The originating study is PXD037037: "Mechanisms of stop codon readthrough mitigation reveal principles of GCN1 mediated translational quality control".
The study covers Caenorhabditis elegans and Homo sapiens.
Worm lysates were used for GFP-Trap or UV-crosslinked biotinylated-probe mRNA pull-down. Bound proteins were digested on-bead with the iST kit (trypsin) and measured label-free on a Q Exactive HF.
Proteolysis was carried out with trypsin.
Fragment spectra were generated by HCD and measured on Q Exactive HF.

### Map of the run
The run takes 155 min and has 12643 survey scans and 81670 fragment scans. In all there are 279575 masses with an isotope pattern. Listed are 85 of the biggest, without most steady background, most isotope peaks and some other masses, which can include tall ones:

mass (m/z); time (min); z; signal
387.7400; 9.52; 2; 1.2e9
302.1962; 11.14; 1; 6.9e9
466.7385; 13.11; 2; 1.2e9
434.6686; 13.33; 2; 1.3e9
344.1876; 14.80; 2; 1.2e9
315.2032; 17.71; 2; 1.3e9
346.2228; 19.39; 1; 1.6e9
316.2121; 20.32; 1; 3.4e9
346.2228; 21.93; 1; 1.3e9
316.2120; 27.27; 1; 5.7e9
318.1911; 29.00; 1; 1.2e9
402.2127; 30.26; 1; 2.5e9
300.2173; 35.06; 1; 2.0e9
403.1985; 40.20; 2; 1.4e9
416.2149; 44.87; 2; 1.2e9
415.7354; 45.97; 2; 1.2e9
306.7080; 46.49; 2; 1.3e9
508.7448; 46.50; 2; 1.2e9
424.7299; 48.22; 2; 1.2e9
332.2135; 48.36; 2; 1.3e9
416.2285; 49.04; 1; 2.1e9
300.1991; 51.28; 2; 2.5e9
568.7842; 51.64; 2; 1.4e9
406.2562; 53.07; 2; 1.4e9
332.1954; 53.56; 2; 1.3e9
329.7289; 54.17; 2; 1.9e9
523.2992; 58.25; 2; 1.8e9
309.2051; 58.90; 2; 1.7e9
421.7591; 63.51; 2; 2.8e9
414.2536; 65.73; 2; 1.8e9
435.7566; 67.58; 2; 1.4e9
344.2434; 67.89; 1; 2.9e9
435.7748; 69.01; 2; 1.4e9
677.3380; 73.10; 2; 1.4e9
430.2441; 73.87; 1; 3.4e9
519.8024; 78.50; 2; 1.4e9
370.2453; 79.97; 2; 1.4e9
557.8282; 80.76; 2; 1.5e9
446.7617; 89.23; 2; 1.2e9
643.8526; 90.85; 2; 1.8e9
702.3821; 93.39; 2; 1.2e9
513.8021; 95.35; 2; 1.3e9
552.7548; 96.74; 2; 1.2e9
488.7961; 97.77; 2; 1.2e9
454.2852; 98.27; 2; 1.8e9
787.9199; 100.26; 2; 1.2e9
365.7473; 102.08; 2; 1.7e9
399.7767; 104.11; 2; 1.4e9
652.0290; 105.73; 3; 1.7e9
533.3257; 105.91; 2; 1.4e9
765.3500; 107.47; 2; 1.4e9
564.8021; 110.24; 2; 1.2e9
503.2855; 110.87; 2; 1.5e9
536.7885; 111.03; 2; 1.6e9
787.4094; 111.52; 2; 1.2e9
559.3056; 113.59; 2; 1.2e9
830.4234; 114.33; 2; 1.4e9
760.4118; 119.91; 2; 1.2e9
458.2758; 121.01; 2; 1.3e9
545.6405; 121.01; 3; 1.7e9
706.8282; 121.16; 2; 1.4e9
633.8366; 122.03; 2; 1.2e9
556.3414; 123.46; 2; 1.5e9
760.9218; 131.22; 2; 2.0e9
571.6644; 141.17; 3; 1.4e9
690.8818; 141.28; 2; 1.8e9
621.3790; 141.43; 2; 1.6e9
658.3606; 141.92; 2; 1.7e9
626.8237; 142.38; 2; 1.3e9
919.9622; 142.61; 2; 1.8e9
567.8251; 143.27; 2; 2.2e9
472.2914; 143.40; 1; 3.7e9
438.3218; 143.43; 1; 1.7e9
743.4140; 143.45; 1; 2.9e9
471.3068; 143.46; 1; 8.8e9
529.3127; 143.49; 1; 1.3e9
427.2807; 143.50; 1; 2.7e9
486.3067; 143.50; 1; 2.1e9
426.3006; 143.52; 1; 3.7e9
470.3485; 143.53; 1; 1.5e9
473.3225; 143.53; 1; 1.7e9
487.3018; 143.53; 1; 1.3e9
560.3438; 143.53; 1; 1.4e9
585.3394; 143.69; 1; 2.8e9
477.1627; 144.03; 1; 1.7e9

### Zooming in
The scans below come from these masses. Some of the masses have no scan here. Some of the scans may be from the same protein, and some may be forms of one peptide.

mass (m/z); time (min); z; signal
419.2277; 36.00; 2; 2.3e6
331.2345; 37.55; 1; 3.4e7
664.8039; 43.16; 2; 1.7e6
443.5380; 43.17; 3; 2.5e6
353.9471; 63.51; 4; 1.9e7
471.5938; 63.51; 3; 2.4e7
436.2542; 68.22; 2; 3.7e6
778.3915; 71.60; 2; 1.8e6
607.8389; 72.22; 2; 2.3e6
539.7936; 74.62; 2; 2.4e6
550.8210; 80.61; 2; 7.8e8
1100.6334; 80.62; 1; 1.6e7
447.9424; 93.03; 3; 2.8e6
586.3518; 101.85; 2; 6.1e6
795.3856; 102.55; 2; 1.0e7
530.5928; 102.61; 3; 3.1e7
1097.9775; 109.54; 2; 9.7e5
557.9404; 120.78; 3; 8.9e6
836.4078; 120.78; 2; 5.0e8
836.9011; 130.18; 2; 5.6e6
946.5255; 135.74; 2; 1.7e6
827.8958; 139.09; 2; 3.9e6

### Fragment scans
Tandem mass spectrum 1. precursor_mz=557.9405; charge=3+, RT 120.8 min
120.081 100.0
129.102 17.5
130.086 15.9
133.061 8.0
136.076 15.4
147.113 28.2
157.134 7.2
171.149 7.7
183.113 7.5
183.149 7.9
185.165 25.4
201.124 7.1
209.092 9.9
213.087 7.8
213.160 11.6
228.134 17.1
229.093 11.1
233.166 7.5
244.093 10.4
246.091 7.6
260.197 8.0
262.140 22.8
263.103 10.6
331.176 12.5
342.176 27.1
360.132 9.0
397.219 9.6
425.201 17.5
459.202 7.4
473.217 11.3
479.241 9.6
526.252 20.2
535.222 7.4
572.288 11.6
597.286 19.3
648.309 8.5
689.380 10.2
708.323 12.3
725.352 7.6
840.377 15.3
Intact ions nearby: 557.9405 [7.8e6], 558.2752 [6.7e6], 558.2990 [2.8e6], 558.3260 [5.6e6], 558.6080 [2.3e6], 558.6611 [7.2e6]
Annotation: 147.11 -> y1, 262.14 -> y2, 425.20 -> y3, 526.25 -> y4, 597.29 -> y5, 725.35 -> y6, 840.38 -> y7, 228.13 -> b2, 342.18 -> b3, 473.22 -> b4, 572.29 -> b5, 129.10 -> y1-H2O, 130.09 -> y1-NH3, 708.32 -> y6-NH3, 185.17 -> internal VL-CO, 213.16 -> internal VL, 229.09 -> internal NN, 244.09 -> internal DQ, 246.09 -> internal NM, 263.10 -> internal FD, 360.13 -> internal NNM, 459.20 -> internal NNMV, 120.08 -> immonium F, 136.08 -> immonium Y
Best match: LNNMVLFDQATYDK (99%)

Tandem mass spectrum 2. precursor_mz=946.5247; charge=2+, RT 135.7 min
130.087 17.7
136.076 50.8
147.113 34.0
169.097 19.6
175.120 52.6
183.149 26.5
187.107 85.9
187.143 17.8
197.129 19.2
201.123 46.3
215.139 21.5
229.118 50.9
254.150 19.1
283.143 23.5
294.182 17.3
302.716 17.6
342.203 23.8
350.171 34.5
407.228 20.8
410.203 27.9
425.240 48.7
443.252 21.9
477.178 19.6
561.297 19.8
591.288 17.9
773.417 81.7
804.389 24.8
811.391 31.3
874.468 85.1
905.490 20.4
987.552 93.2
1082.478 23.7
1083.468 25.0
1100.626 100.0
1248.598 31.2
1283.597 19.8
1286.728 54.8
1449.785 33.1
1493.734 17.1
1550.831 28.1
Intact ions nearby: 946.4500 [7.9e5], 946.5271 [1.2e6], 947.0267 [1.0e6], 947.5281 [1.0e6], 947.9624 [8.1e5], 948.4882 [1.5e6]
Annotation: 175.12 -> y1, 773.42 -> y7, 874.47 -> y8, 987.55 -> y9, 1100.63 -> y10, 1286.73 -> y11, 1449.79 -> y12, 1550.83 -> y13, 229.12 -> b2, 342.20 -> b3, 443.25 -> b4, 905.49 -> b7, 425.24 -> b4-H2O, 201.12 -> a2, 169.10 -> internal SV-H2O, 187.11 -> internal SV, 187.14 -> internal IT-CO, 197.13 -> internal IT-H2O, 215.14 -> internal IT, 350.17 -> internal YK(cm), 136.08 -> immonium Y
Best match: EVITYK(cm)LITPSVVSER (75%)

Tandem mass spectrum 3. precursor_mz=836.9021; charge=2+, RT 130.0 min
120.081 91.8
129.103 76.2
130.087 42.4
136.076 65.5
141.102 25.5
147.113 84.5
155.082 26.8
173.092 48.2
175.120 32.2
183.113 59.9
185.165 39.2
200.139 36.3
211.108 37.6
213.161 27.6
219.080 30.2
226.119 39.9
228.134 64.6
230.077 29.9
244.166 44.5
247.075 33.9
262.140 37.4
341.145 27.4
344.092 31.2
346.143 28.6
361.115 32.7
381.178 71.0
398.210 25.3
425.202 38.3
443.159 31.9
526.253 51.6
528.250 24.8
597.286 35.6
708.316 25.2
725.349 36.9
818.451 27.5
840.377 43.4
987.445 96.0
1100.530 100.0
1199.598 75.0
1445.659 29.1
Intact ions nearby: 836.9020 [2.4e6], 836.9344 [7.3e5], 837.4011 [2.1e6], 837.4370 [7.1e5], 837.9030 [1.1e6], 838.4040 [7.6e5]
Relative to scan 1, the neutral mass is about 0.99 Da heavier. Shared peaks include scan 1's b2, y1, y2, y3, y4, y5, y6 and y7.
Annotation: 147.11 -> y1, 262.14 -> y2, 425.20 -> y3, 526.25 -> y4, 597.29 -> y5, 725.35 -> y6, 840.38 -> y7, 987.45 -> y8, 1100.53 -> y9, 1199.60 -> y10, 1445.66 -> y12, 228.13 -> b2, 129.10 -> y1-H2O, 130.09 -> y1-NH3, 708.32 -> y6-NH3, 211.11 -> b2-NH3, 200.14 -> a2, 155.08 -> internal AT-H2O, 173.09 -> internal AT, 185.17 -> internal VL-CO, 213.16 -> internal VL, 219.08 -> internal N(deam)M-CO, 230.08 -> internal NN(deam), 247.08 -> internal N(deam)M, 346.14 -> internal N(deam)MV, 361.12 -> internal NN(deam)M, 120.08 -> immonium F, 136.08 -> immonium Y
Best match: LNN(deam)MVLFDQATYDK (98%)

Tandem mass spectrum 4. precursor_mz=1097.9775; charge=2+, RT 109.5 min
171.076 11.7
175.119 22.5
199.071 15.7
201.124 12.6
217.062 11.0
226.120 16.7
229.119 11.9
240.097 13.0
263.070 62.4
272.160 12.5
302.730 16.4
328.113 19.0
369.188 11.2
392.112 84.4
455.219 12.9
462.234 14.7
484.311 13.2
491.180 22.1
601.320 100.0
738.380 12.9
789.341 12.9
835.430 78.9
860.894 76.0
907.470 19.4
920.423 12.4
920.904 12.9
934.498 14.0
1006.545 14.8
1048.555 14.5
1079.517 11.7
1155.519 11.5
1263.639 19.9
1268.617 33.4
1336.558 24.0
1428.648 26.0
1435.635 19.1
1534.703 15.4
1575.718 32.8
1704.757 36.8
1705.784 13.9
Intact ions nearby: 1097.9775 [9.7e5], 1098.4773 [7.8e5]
Annotation: 601.32 -> y5, 738.38 -> y6, 835.43 -> y7, 934.50 -> y8, 1048.56 -> y9, 1268.62 -> y11, 1428.65 -> y12, 1575.72 -> y13, 1704.76 -> y14, 263.07 -> b2, 392.11 -> b3, 491.18 -> b4, 199.07 -> b2-CH4SO, 328.11 -> b3-CH4SO, 201.12 -> internal EV-CO, 229.12 -> internal EV
Best match: M(ox)DEVEFC(cam)GYNVPHPLEDK (99%)

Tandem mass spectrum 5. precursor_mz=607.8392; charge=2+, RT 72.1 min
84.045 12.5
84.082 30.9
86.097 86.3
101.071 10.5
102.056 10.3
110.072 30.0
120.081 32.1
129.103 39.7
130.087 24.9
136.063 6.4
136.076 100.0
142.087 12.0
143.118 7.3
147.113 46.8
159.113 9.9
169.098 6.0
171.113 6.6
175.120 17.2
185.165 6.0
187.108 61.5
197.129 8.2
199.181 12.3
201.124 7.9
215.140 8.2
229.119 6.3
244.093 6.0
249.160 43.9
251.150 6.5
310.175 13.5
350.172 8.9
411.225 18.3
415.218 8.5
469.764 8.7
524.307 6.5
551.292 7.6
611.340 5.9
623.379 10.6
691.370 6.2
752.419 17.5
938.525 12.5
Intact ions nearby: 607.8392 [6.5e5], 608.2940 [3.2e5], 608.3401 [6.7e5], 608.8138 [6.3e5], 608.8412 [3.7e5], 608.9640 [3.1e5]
Annotation: 147.11 -> y1, 310.18 -> y2, 411.23 -> y3, 524.31 -> y4, 623.38 -> y5, 752.42 -> y6, 938.53 -> y7, 469.76 -> y7(2+), 551.29 -> y8(2+), 691.37 -> b5, 129.10 -> y1-H2O, 130.09 -> y1-NH3, 249.16 -> a2, 197.13 -> internal IT-H2O, 201.12 -> internal EV-CO, 215.14 -> internal IT, 229.12 -> internal EV, 350.17 -> internal YK(cm), 415.22 -> internal K(cm)EV, 84.05 -> immonium E-H2O, 84.08 -> immonium K-NH3, 86.10 -> immonium L/I, 102.06 -> immonium E, 136.08 -> immonium Y
Best match: LYK(cm)EVITYK (75%)

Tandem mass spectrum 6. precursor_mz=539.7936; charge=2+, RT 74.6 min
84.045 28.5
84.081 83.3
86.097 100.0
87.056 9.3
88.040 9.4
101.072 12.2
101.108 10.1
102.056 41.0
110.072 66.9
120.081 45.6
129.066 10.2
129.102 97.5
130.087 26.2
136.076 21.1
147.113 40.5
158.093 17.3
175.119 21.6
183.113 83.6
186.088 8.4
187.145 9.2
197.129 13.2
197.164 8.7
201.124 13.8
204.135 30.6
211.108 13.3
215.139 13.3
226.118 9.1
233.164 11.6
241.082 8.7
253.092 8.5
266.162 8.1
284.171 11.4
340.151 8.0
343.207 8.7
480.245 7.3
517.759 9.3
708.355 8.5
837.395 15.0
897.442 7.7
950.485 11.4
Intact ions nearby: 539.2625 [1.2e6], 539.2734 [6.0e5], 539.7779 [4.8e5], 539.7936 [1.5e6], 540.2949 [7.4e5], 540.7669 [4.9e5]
Annotation: 147.11 -> y1, 204.14 -> y2, 480.25 -> y4, 708.36 -> y6, 837.40 -> y7, 950.49 -> y8, 129.10 -> y1-H2O, 130.09 -> y1-NH3, 101.11 -> a1, 84.05 -> immonium E-H2O, 84.08 -> immonium K-NH3, 86.10 -> immonium L/I, 88.04 -> immonium D, 102.06 -> immonium E, 120.08 -> immonium F
Best match: KLEIDFEGK (99%)

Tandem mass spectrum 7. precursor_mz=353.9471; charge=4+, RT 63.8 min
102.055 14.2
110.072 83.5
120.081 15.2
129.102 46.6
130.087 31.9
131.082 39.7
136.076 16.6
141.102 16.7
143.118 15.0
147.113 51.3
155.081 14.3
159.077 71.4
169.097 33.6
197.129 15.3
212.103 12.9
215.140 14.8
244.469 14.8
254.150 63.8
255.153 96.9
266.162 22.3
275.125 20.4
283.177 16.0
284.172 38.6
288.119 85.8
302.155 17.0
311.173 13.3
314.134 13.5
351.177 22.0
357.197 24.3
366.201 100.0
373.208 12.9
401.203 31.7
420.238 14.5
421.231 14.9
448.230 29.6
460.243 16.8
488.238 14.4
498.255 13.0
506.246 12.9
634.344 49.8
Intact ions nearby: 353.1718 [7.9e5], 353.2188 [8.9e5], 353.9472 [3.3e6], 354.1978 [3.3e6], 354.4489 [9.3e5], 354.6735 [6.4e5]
Annotation: 147.11 -> y1, 284.17 -> y2, 421.23 -> y3, 634.34 -> y6, 366.20 -> y7(2+), 244.47 -> y7(3+), 159.08 -> b2, 288.12 -> b3, 401.20 -> b4, 498.26 -> b5, 129.10 -> y1-H2O, 130.09 -> y1-NH3, 266.16 -> y2-H2O, 131.08 -> a2, 373.21 -> a4, 141.10 -> internal PA-CO, 155.08 -> internal PG, 169.10 -> internal PA, 212.10 -> internal PGG, 275.13 -> internal HH, 311.17 -> internal PGGV, 351.18 -> internal GGVH, 448.23 -> internal PGGVH, 102.06 -> immonium E, 110.07 -> immonium H
Best match: SAELPALPGGVHHK (99%)

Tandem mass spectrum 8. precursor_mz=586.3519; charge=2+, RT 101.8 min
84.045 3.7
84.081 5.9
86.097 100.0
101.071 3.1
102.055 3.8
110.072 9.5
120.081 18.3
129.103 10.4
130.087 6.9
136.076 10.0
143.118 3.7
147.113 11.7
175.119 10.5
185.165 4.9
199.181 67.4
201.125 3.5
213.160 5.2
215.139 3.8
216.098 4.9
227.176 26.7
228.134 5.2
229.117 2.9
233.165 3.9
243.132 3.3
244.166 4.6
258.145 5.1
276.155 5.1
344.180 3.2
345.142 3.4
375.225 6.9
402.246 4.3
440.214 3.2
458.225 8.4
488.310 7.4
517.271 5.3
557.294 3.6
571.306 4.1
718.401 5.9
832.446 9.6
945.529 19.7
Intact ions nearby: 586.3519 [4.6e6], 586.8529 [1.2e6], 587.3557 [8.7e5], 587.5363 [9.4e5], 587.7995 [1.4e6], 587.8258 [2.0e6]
Annotation: 147.11 -> y1, 276.16 -> y2, 375.23 -> y3, 488.31 -> y4, 718.40 -> y6, 832.45 -> y7, 945.53 -> y8, 227.18 -> b2, 129.10 -> y1-H2O, 130.09 -> y1-NH3, 258.15 -> y2-H2O, 199.18 -> a2, 185.17 -> internal LV-CO, 201.13 -> internal VE-CO, 213.16 -> internal LV, 215.14 -> internal EL-CO, 216.10 -> internal NT, 228.13 -> internal LN, 229.12 -> internal VE, 243.13 -> internal EL, 344.18 -> internal TEL, 345.14 -> internal NTE, 458.23 -> internal LNTE, 84.05 -> immonium E-H2O, 84.08 -> immonium K-NH3, 86.10 -> immonium L/I, 102.06 -> immonium E
Best match: IILNTELVEK (99%)

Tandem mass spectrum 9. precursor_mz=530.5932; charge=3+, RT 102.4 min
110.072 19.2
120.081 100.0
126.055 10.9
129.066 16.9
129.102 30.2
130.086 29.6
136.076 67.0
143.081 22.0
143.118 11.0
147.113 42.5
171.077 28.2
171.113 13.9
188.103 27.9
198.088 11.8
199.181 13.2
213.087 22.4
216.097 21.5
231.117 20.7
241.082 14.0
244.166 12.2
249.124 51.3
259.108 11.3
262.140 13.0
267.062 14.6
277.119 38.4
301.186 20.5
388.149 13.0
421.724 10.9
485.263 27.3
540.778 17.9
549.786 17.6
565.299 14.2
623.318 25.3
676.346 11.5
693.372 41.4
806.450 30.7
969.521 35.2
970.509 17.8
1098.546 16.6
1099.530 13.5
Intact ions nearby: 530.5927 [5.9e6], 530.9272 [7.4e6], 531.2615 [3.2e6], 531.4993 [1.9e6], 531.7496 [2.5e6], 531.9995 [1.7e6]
Annotation: 147.11 -> y1, 262.14 -> y2, 565.30 -> y4, 693.37 -> y5, 806.45 -> y6, 969.52 -> y7, 485.26 -> y7(2+), 1098.55 -> y8, 549.79 -> y8(2+), 623.32 -> y9(2+), 216.10 -> b2, 129.10 -> y1-H2O, 130.09 -> y1-NH3, 676.35 -> y5-NH3, 540.78 -> y8-H2O(2+), 198.09 -> b2-H2O, 188.10 -> a2, 249.12 -> internal EF-CO, 259.11 -> internal EF-H2O, 277.12 -> internal EF, 120.08 -> immonium F, 136.08 -> immonium Y
Best match: NTEFEYLQRFDK (99%)

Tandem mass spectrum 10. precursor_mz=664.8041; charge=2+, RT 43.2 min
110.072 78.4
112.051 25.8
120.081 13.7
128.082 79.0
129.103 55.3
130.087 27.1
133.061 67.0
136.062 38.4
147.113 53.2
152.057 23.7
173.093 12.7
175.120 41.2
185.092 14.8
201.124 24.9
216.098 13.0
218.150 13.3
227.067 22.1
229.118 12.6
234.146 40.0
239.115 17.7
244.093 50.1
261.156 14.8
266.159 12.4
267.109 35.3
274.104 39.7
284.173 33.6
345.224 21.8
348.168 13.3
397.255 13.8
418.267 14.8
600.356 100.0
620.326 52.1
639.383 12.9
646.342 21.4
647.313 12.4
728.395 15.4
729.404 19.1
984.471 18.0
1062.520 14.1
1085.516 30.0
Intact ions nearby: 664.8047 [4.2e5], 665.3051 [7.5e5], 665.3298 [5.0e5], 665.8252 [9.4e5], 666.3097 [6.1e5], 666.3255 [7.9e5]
Annotation: 147.11 -> y1, 284.17 -> y2, 397.26 -> y3, 639.38 -> y5, 984.47 -> y8, 1085.52 -> y9, 244.09 -> b2, 129.10 -> y1-H2O, 130.09 -> y1-NH3, 266.16 -> y2-H2O, 227.07 -> b2-NH3, 216.10 -> a2, 110.07 -> immonium H
Best match: DQTDDDLELHK (99%)

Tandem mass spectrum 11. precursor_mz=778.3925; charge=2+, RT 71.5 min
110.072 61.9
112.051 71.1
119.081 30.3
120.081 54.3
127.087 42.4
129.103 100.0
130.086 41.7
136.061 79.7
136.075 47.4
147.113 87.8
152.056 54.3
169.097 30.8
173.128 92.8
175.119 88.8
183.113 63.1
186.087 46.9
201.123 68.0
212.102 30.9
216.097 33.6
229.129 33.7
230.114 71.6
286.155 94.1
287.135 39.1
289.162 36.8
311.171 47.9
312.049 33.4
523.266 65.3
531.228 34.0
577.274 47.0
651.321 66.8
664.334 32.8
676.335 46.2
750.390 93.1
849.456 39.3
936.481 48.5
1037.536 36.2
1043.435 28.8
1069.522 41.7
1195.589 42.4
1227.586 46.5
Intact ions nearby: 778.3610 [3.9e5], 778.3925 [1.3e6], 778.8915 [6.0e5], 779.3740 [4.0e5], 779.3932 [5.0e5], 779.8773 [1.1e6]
Annotation: none
Best match: not identified

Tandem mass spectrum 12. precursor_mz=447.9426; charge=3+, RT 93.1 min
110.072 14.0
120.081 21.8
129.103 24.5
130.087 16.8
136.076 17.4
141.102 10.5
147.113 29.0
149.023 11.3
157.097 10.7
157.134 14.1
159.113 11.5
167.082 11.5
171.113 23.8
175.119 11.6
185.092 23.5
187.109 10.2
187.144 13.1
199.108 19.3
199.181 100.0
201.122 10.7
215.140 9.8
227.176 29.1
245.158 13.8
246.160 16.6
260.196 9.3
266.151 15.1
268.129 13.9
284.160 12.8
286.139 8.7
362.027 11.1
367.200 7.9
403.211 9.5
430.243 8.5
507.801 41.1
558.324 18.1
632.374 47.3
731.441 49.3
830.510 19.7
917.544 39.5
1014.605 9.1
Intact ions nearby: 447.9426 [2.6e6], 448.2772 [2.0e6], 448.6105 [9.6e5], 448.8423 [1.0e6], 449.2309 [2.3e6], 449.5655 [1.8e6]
Annotation: 147.11 -> y1, 260.20 -> y2, 632.37 -> y5, 731.44 -> y6, 830.51 -> y7, 917.54 -> y8, 507.80 -> y9(2+), 558.32 -> y10(2+), 227.18 -> b2, 129.10 -> y1-H2O, 130.09 -> y1-NH3, 199.18 -> a2, 157.10 -> internal PS-CO, 159.11 -> internal SV-CO, 167.08 -> internal PS-H2O, 171.11 -> internal TP-CO, 185.09 -> internal PS, 187.11 -> internal SV, 187.14 -> internal IT-CO, 199.11 -> internal TP, 215.14 -> internal IT, 266.15 -> internal PSV-H2O, 268.13 -> internal TPS-H2O, 284.16 -> internal PSV, 286.14 -> internal TPS
Best match: LITPSVVSERLK (99%)

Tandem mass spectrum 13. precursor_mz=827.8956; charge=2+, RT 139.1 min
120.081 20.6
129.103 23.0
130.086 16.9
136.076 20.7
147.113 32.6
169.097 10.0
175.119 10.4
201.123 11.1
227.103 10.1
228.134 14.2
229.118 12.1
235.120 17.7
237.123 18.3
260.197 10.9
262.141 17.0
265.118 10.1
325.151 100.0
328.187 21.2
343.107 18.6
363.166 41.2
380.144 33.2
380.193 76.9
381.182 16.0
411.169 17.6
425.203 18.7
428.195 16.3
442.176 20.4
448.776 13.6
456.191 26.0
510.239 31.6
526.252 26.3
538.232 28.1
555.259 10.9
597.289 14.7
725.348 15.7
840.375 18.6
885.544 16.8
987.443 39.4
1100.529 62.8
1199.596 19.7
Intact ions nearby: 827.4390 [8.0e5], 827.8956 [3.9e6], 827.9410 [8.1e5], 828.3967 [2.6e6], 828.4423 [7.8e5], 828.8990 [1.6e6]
Relative to scan 1, the neutral mass is about 17.02 Da lighter. The peaks in common include scan 1's b2, y1, y2, y3, y4, y5, y6 and y7. Shifted by that mass: scan 1's b3 to 325.15, b4 to 456.19, b5 to 555.26.
Annotation: 147.11 -> y1, 262.14 -> y2, 425.20 -> y3, 526.25 -> y4, 597.29 -> y5, 725.35 -> y6, 840.38 -> y7, 987.44 -> y8, 1100.53 -> y9, 1199.60 -> y10, 228.13 -> b2, 325.15 -> b3, 456.19 -> b4, 555.26 -> b5, 129.10 -> y1-H2O, 130.09 -> y1-NH3, 538.23 -> b5-NH3, 428.20 -> a4, 237.12 -> internal TY-CO, 265.12 -> internal TY, 343.11 -> internal NN(-nh3)M, 380.14 -> internal TYD, 442.18 -> internal NN(-nh3)MV, 120.08 -> immonium F, 136.08 -> immonium Y
Best match: LNN(-nh3)MVLFDQATYDK (75%)

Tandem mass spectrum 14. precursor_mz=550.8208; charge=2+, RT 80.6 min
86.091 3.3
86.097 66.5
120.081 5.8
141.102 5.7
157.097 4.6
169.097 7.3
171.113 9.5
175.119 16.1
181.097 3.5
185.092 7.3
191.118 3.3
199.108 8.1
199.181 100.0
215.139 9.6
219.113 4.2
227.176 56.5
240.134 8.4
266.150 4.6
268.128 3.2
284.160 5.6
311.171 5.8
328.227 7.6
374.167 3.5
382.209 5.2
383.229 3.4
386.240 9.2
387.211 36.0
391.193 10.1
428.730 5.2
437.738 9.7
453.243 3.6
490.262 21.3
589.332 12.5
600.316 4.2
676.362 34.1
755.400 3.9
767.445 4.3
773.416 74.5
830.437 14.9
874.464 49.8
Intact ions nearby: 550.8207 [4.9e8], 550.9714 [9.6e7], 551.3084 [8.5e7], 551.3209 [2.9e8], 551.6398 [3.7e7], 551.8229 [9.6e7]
Against scan 12, the neutral mass is about 241.18 Da lighter. Shared peaks include that scan's b2. Moved by the same mass, divided by the ion's charge: that scan's y5 to 391.19 (y3 here), y6 to 490.26 (y4 here), y7 to 589.33 (y5 here), y8 to 676.36 (y6 here), y9(2+) to 387.21 (y7(2+) here).
Annotation: 175.12 -> y1, 391.19 -> y3, 490.26 -> y4, 589.33 -> y5, 676.36 -> y6, 773.42 -> y7, 387.21 -> y7(2+), 874.46 -> y8, 437.74 -> y8(2+), 227.18 -> b2, 328.23 -> b3, 374.17 -> y3-NH3, 755.40 -> y7-H2O, 428.73 -> y8-H2O(2+), 199.18 -> a2, 157.10 -> internal PS-CO, 171.11 -> internal TP-CO, 181.10 -> internal TP-H2O, 185.09 -> internal PS, 199.11 -> internal TP, 215.14 -> internal IT, 266.15 -> internal PSV-H2O, 284.16 -> internal PSV, 383.23 -> internal PSVV, 86.10 -> immonium L/I
Best match: LITPSVVSER (99%)

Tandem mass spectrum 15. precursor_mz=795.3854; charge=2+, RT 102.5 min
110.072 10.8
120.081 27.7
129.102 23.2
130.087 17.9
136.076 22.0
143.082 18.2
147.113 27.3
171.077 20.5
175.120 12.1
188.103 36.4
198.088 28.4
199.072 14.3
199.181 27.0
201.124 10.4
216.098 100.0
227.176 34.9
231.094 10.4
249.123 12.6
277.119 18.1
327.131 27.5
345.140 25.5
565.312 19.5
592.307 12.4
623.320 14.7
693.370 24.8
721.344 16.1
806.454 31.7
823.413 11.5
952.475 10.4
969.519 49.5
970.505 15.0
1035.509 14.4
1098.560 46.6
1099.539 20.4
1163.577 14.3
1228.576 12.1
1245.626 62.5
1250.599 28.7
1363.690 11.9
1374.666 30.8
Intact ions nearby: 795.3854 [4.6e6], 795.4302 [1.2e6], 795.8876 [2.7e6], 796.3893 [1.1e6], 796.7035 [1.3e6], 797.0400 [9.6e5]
Same neutral mass as scan 9, at another charge and at about the same time. Recurring here: scan 9's b2, y1, y4, y5, y6, y7, y8 and y9(2+).
Annotation: 147.11 -> y1, 565.31 -> y4, 693.37 -> y5, 806.45 -> y6, 969.52 -> y7, 1098.56 -> y8, 1245.63 -> y9, 623.32 -> y9(2+), 1374.67 -> y10, 216.10 -> b2, 345.14 -> b3, 129.10 -> y1-H2O, 130.09 -> y1-NH3, 198.09 -> b2-H2O, 199.07 -> b2-NH3, 327.13 -> b3-H2O, 188.10 -> a2, 249.12 -> internal EF-CO, 277.12 -> internal EF, 120.08 -> immonium F, 136.08 -> immonium Y
Best match: NTEFEYLQRFDK (99%)

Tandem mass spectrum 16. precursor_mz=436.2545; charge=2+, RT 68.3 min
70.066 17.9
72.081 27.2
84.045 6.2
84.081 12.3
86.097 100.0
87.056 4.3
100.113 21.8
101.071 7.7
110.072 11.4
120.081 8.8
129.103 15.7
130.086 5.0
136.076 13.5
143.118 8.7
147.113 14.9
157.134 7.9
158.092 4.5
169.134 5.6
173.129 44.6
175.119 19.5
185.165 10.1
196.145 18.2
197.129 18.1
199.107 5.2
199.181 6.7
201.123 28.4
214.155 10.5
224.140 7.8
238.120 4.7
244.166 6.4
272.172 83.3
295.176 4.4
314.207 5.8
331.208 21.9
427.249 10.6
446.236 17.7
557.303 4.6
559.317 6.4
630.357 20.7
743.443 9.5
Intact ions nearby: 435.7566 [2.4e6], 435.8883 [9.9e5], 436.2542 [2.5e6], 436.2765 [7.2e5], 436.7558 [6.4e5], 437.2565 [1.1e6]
Annotation: 175.12 -> y1, 331.21 -> y3, 446.24 -> y4, 559.32 -> y5, 630.36 -> y6, 743.44 -> y7, 158.09 -> y1-NH3, 224.14 -> b2-H2O, 295.18 -> b3-H2O, 101.07 -> a1, 214.16 -> a2, 427.25 -> precursor-H2O(2+), 72.08 -> immonium V, 84.05 -> immonium Q-NH3, 86.10 -> immonium L/I
Best match: QLAIDVGR (99%)

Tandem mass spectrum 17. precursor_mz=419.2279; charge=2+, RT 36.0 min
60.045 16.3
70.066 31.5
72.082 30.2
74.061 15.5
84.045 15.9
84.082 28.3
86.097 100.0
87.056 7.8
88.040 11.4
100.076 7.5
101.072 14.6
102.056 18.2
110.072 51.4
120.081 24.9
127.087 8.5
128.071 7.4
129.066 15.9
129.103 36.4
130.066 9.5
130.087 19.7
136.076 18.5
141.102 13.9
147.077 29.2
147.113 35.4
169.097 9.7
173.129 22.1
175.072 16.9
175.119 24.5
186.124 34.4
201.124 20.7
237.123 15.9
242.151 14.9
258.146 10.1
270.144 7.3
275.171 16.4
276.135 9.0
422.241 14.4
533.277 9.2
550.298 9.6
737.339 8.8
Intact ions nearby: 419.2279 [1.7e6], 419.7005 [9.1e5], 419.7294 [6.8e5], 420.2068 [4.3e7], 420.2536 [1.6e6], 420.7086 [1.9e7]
Annotation: 147.11 -> y1, 275.17 -> y2, 422.24 -> y3, 550.30 -> y4, 175.07 -> b2, 129.10 -> y1-H2O, 130.09 -> y1-NH3, 258.15 -> y2-NH3, 533.28 -> y4-NH3, 270.14 -> b3-H2O, 60.05 -> a1, 147.08 -> a2, 84.05 -> immonium Q-NH3, 84.08 -> immonium K-NH3, 86.10 -> immonium L/I, 101.07 -> immonium Q, 120.08 -> immonium F
Best match: SSLQFQK (99%)

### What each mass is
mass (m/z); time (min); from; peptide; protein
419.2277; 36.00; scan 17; SSLQFQK; Lipoprotein (Q9U2G6)
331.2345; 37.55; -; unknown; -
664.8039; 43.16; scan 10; DQTDDDLELHK; Nuclear export mediator factor NEMF (Q9BKR5)
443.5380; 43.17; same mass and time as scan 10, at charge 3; DQTDDDLELHK; Nuclear export mediator factor NEMF (Q9BKR5)
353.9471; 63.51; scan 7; SAELPALPGGVHHK; ndua-7
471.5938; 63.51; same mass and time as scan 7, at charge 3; SAELPALPGGVHHK; ndua-7
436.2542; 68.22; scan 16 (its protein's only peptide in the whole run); QLAIDVGR; pnp-1 (rests on one peptide)
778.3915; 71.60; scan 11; unknown; -
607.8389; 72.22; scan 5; LYK(cm)EVITYK (uncertain); rps-25, if the peptide is right
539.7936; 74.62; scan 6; KLEIDFEGK; Lipoprotein (Q9U2G6)
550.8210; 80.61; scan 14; LITPSVVSER; rps-25
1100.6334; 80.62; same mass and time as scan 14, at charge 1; LITPSVVSER; rps-25
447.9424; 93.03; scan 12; LITPSVVSERLK; rps-25
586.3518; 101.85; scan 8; IILNTELVEK; Nuclear export mediator factor NEMF (Q9BKR5)
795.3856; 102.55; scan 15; NTEFEYLQRFDK; ndua-7
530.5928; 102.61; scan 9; NTEFEYLQRFDK; ndua-7
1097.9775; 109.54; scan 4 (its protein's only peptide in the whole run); M(ox)DEVEFC(cam)GYNVPHPLEDK; rpac-19 (rests on one peptide)
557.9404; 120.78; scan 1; LNNMVLFDQATYDK; rps-25
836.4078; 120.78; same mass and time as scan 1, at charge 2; LNNMVLFDQATYDK; rps-25
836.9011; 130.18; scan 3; LNN(deam)MVLFDQATYDK; rps-25
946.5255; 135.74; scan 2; EVITYK(cm)LITPSVVSER (uncertain); rps-25, if the peptide is right
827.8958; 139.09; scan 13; LNN(-nh3)MVLFDQATYDK (uncertain); rps-25, if the peptide is right

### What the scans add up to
- Scans 1, 3, 12 and 14: 3 peptides of Small ribosomal subunit protein eS25 (rps-25, P52821). These scans cover residues 40-53 and 63-74 of its 117 residues. Scans 2, 5 and 13 may belong here too.
- Scans 6 and 17: 2 peptides of Lipoprotein (CELE_Y43F8A.2, Q9U2G6). These scans cover residues 174-180 and 210-218 of its 502 residues.
- Scans 7, 9 and 15: 2 peptides of NADH dehydrogenase [ubiquinone] 1 alpha subcomplex subunit 7 (ndua-7, O02267). These scans cover residues 66-79 and 152-163 of its 168 residues.
- Scans 8 and 10: 2 peptides of Nuclear export mediator factor NEMF (CELE_Y82E9BR.18, Q9BKR5). These scans cover residues 353-362 and 753-763 of its 921 residues.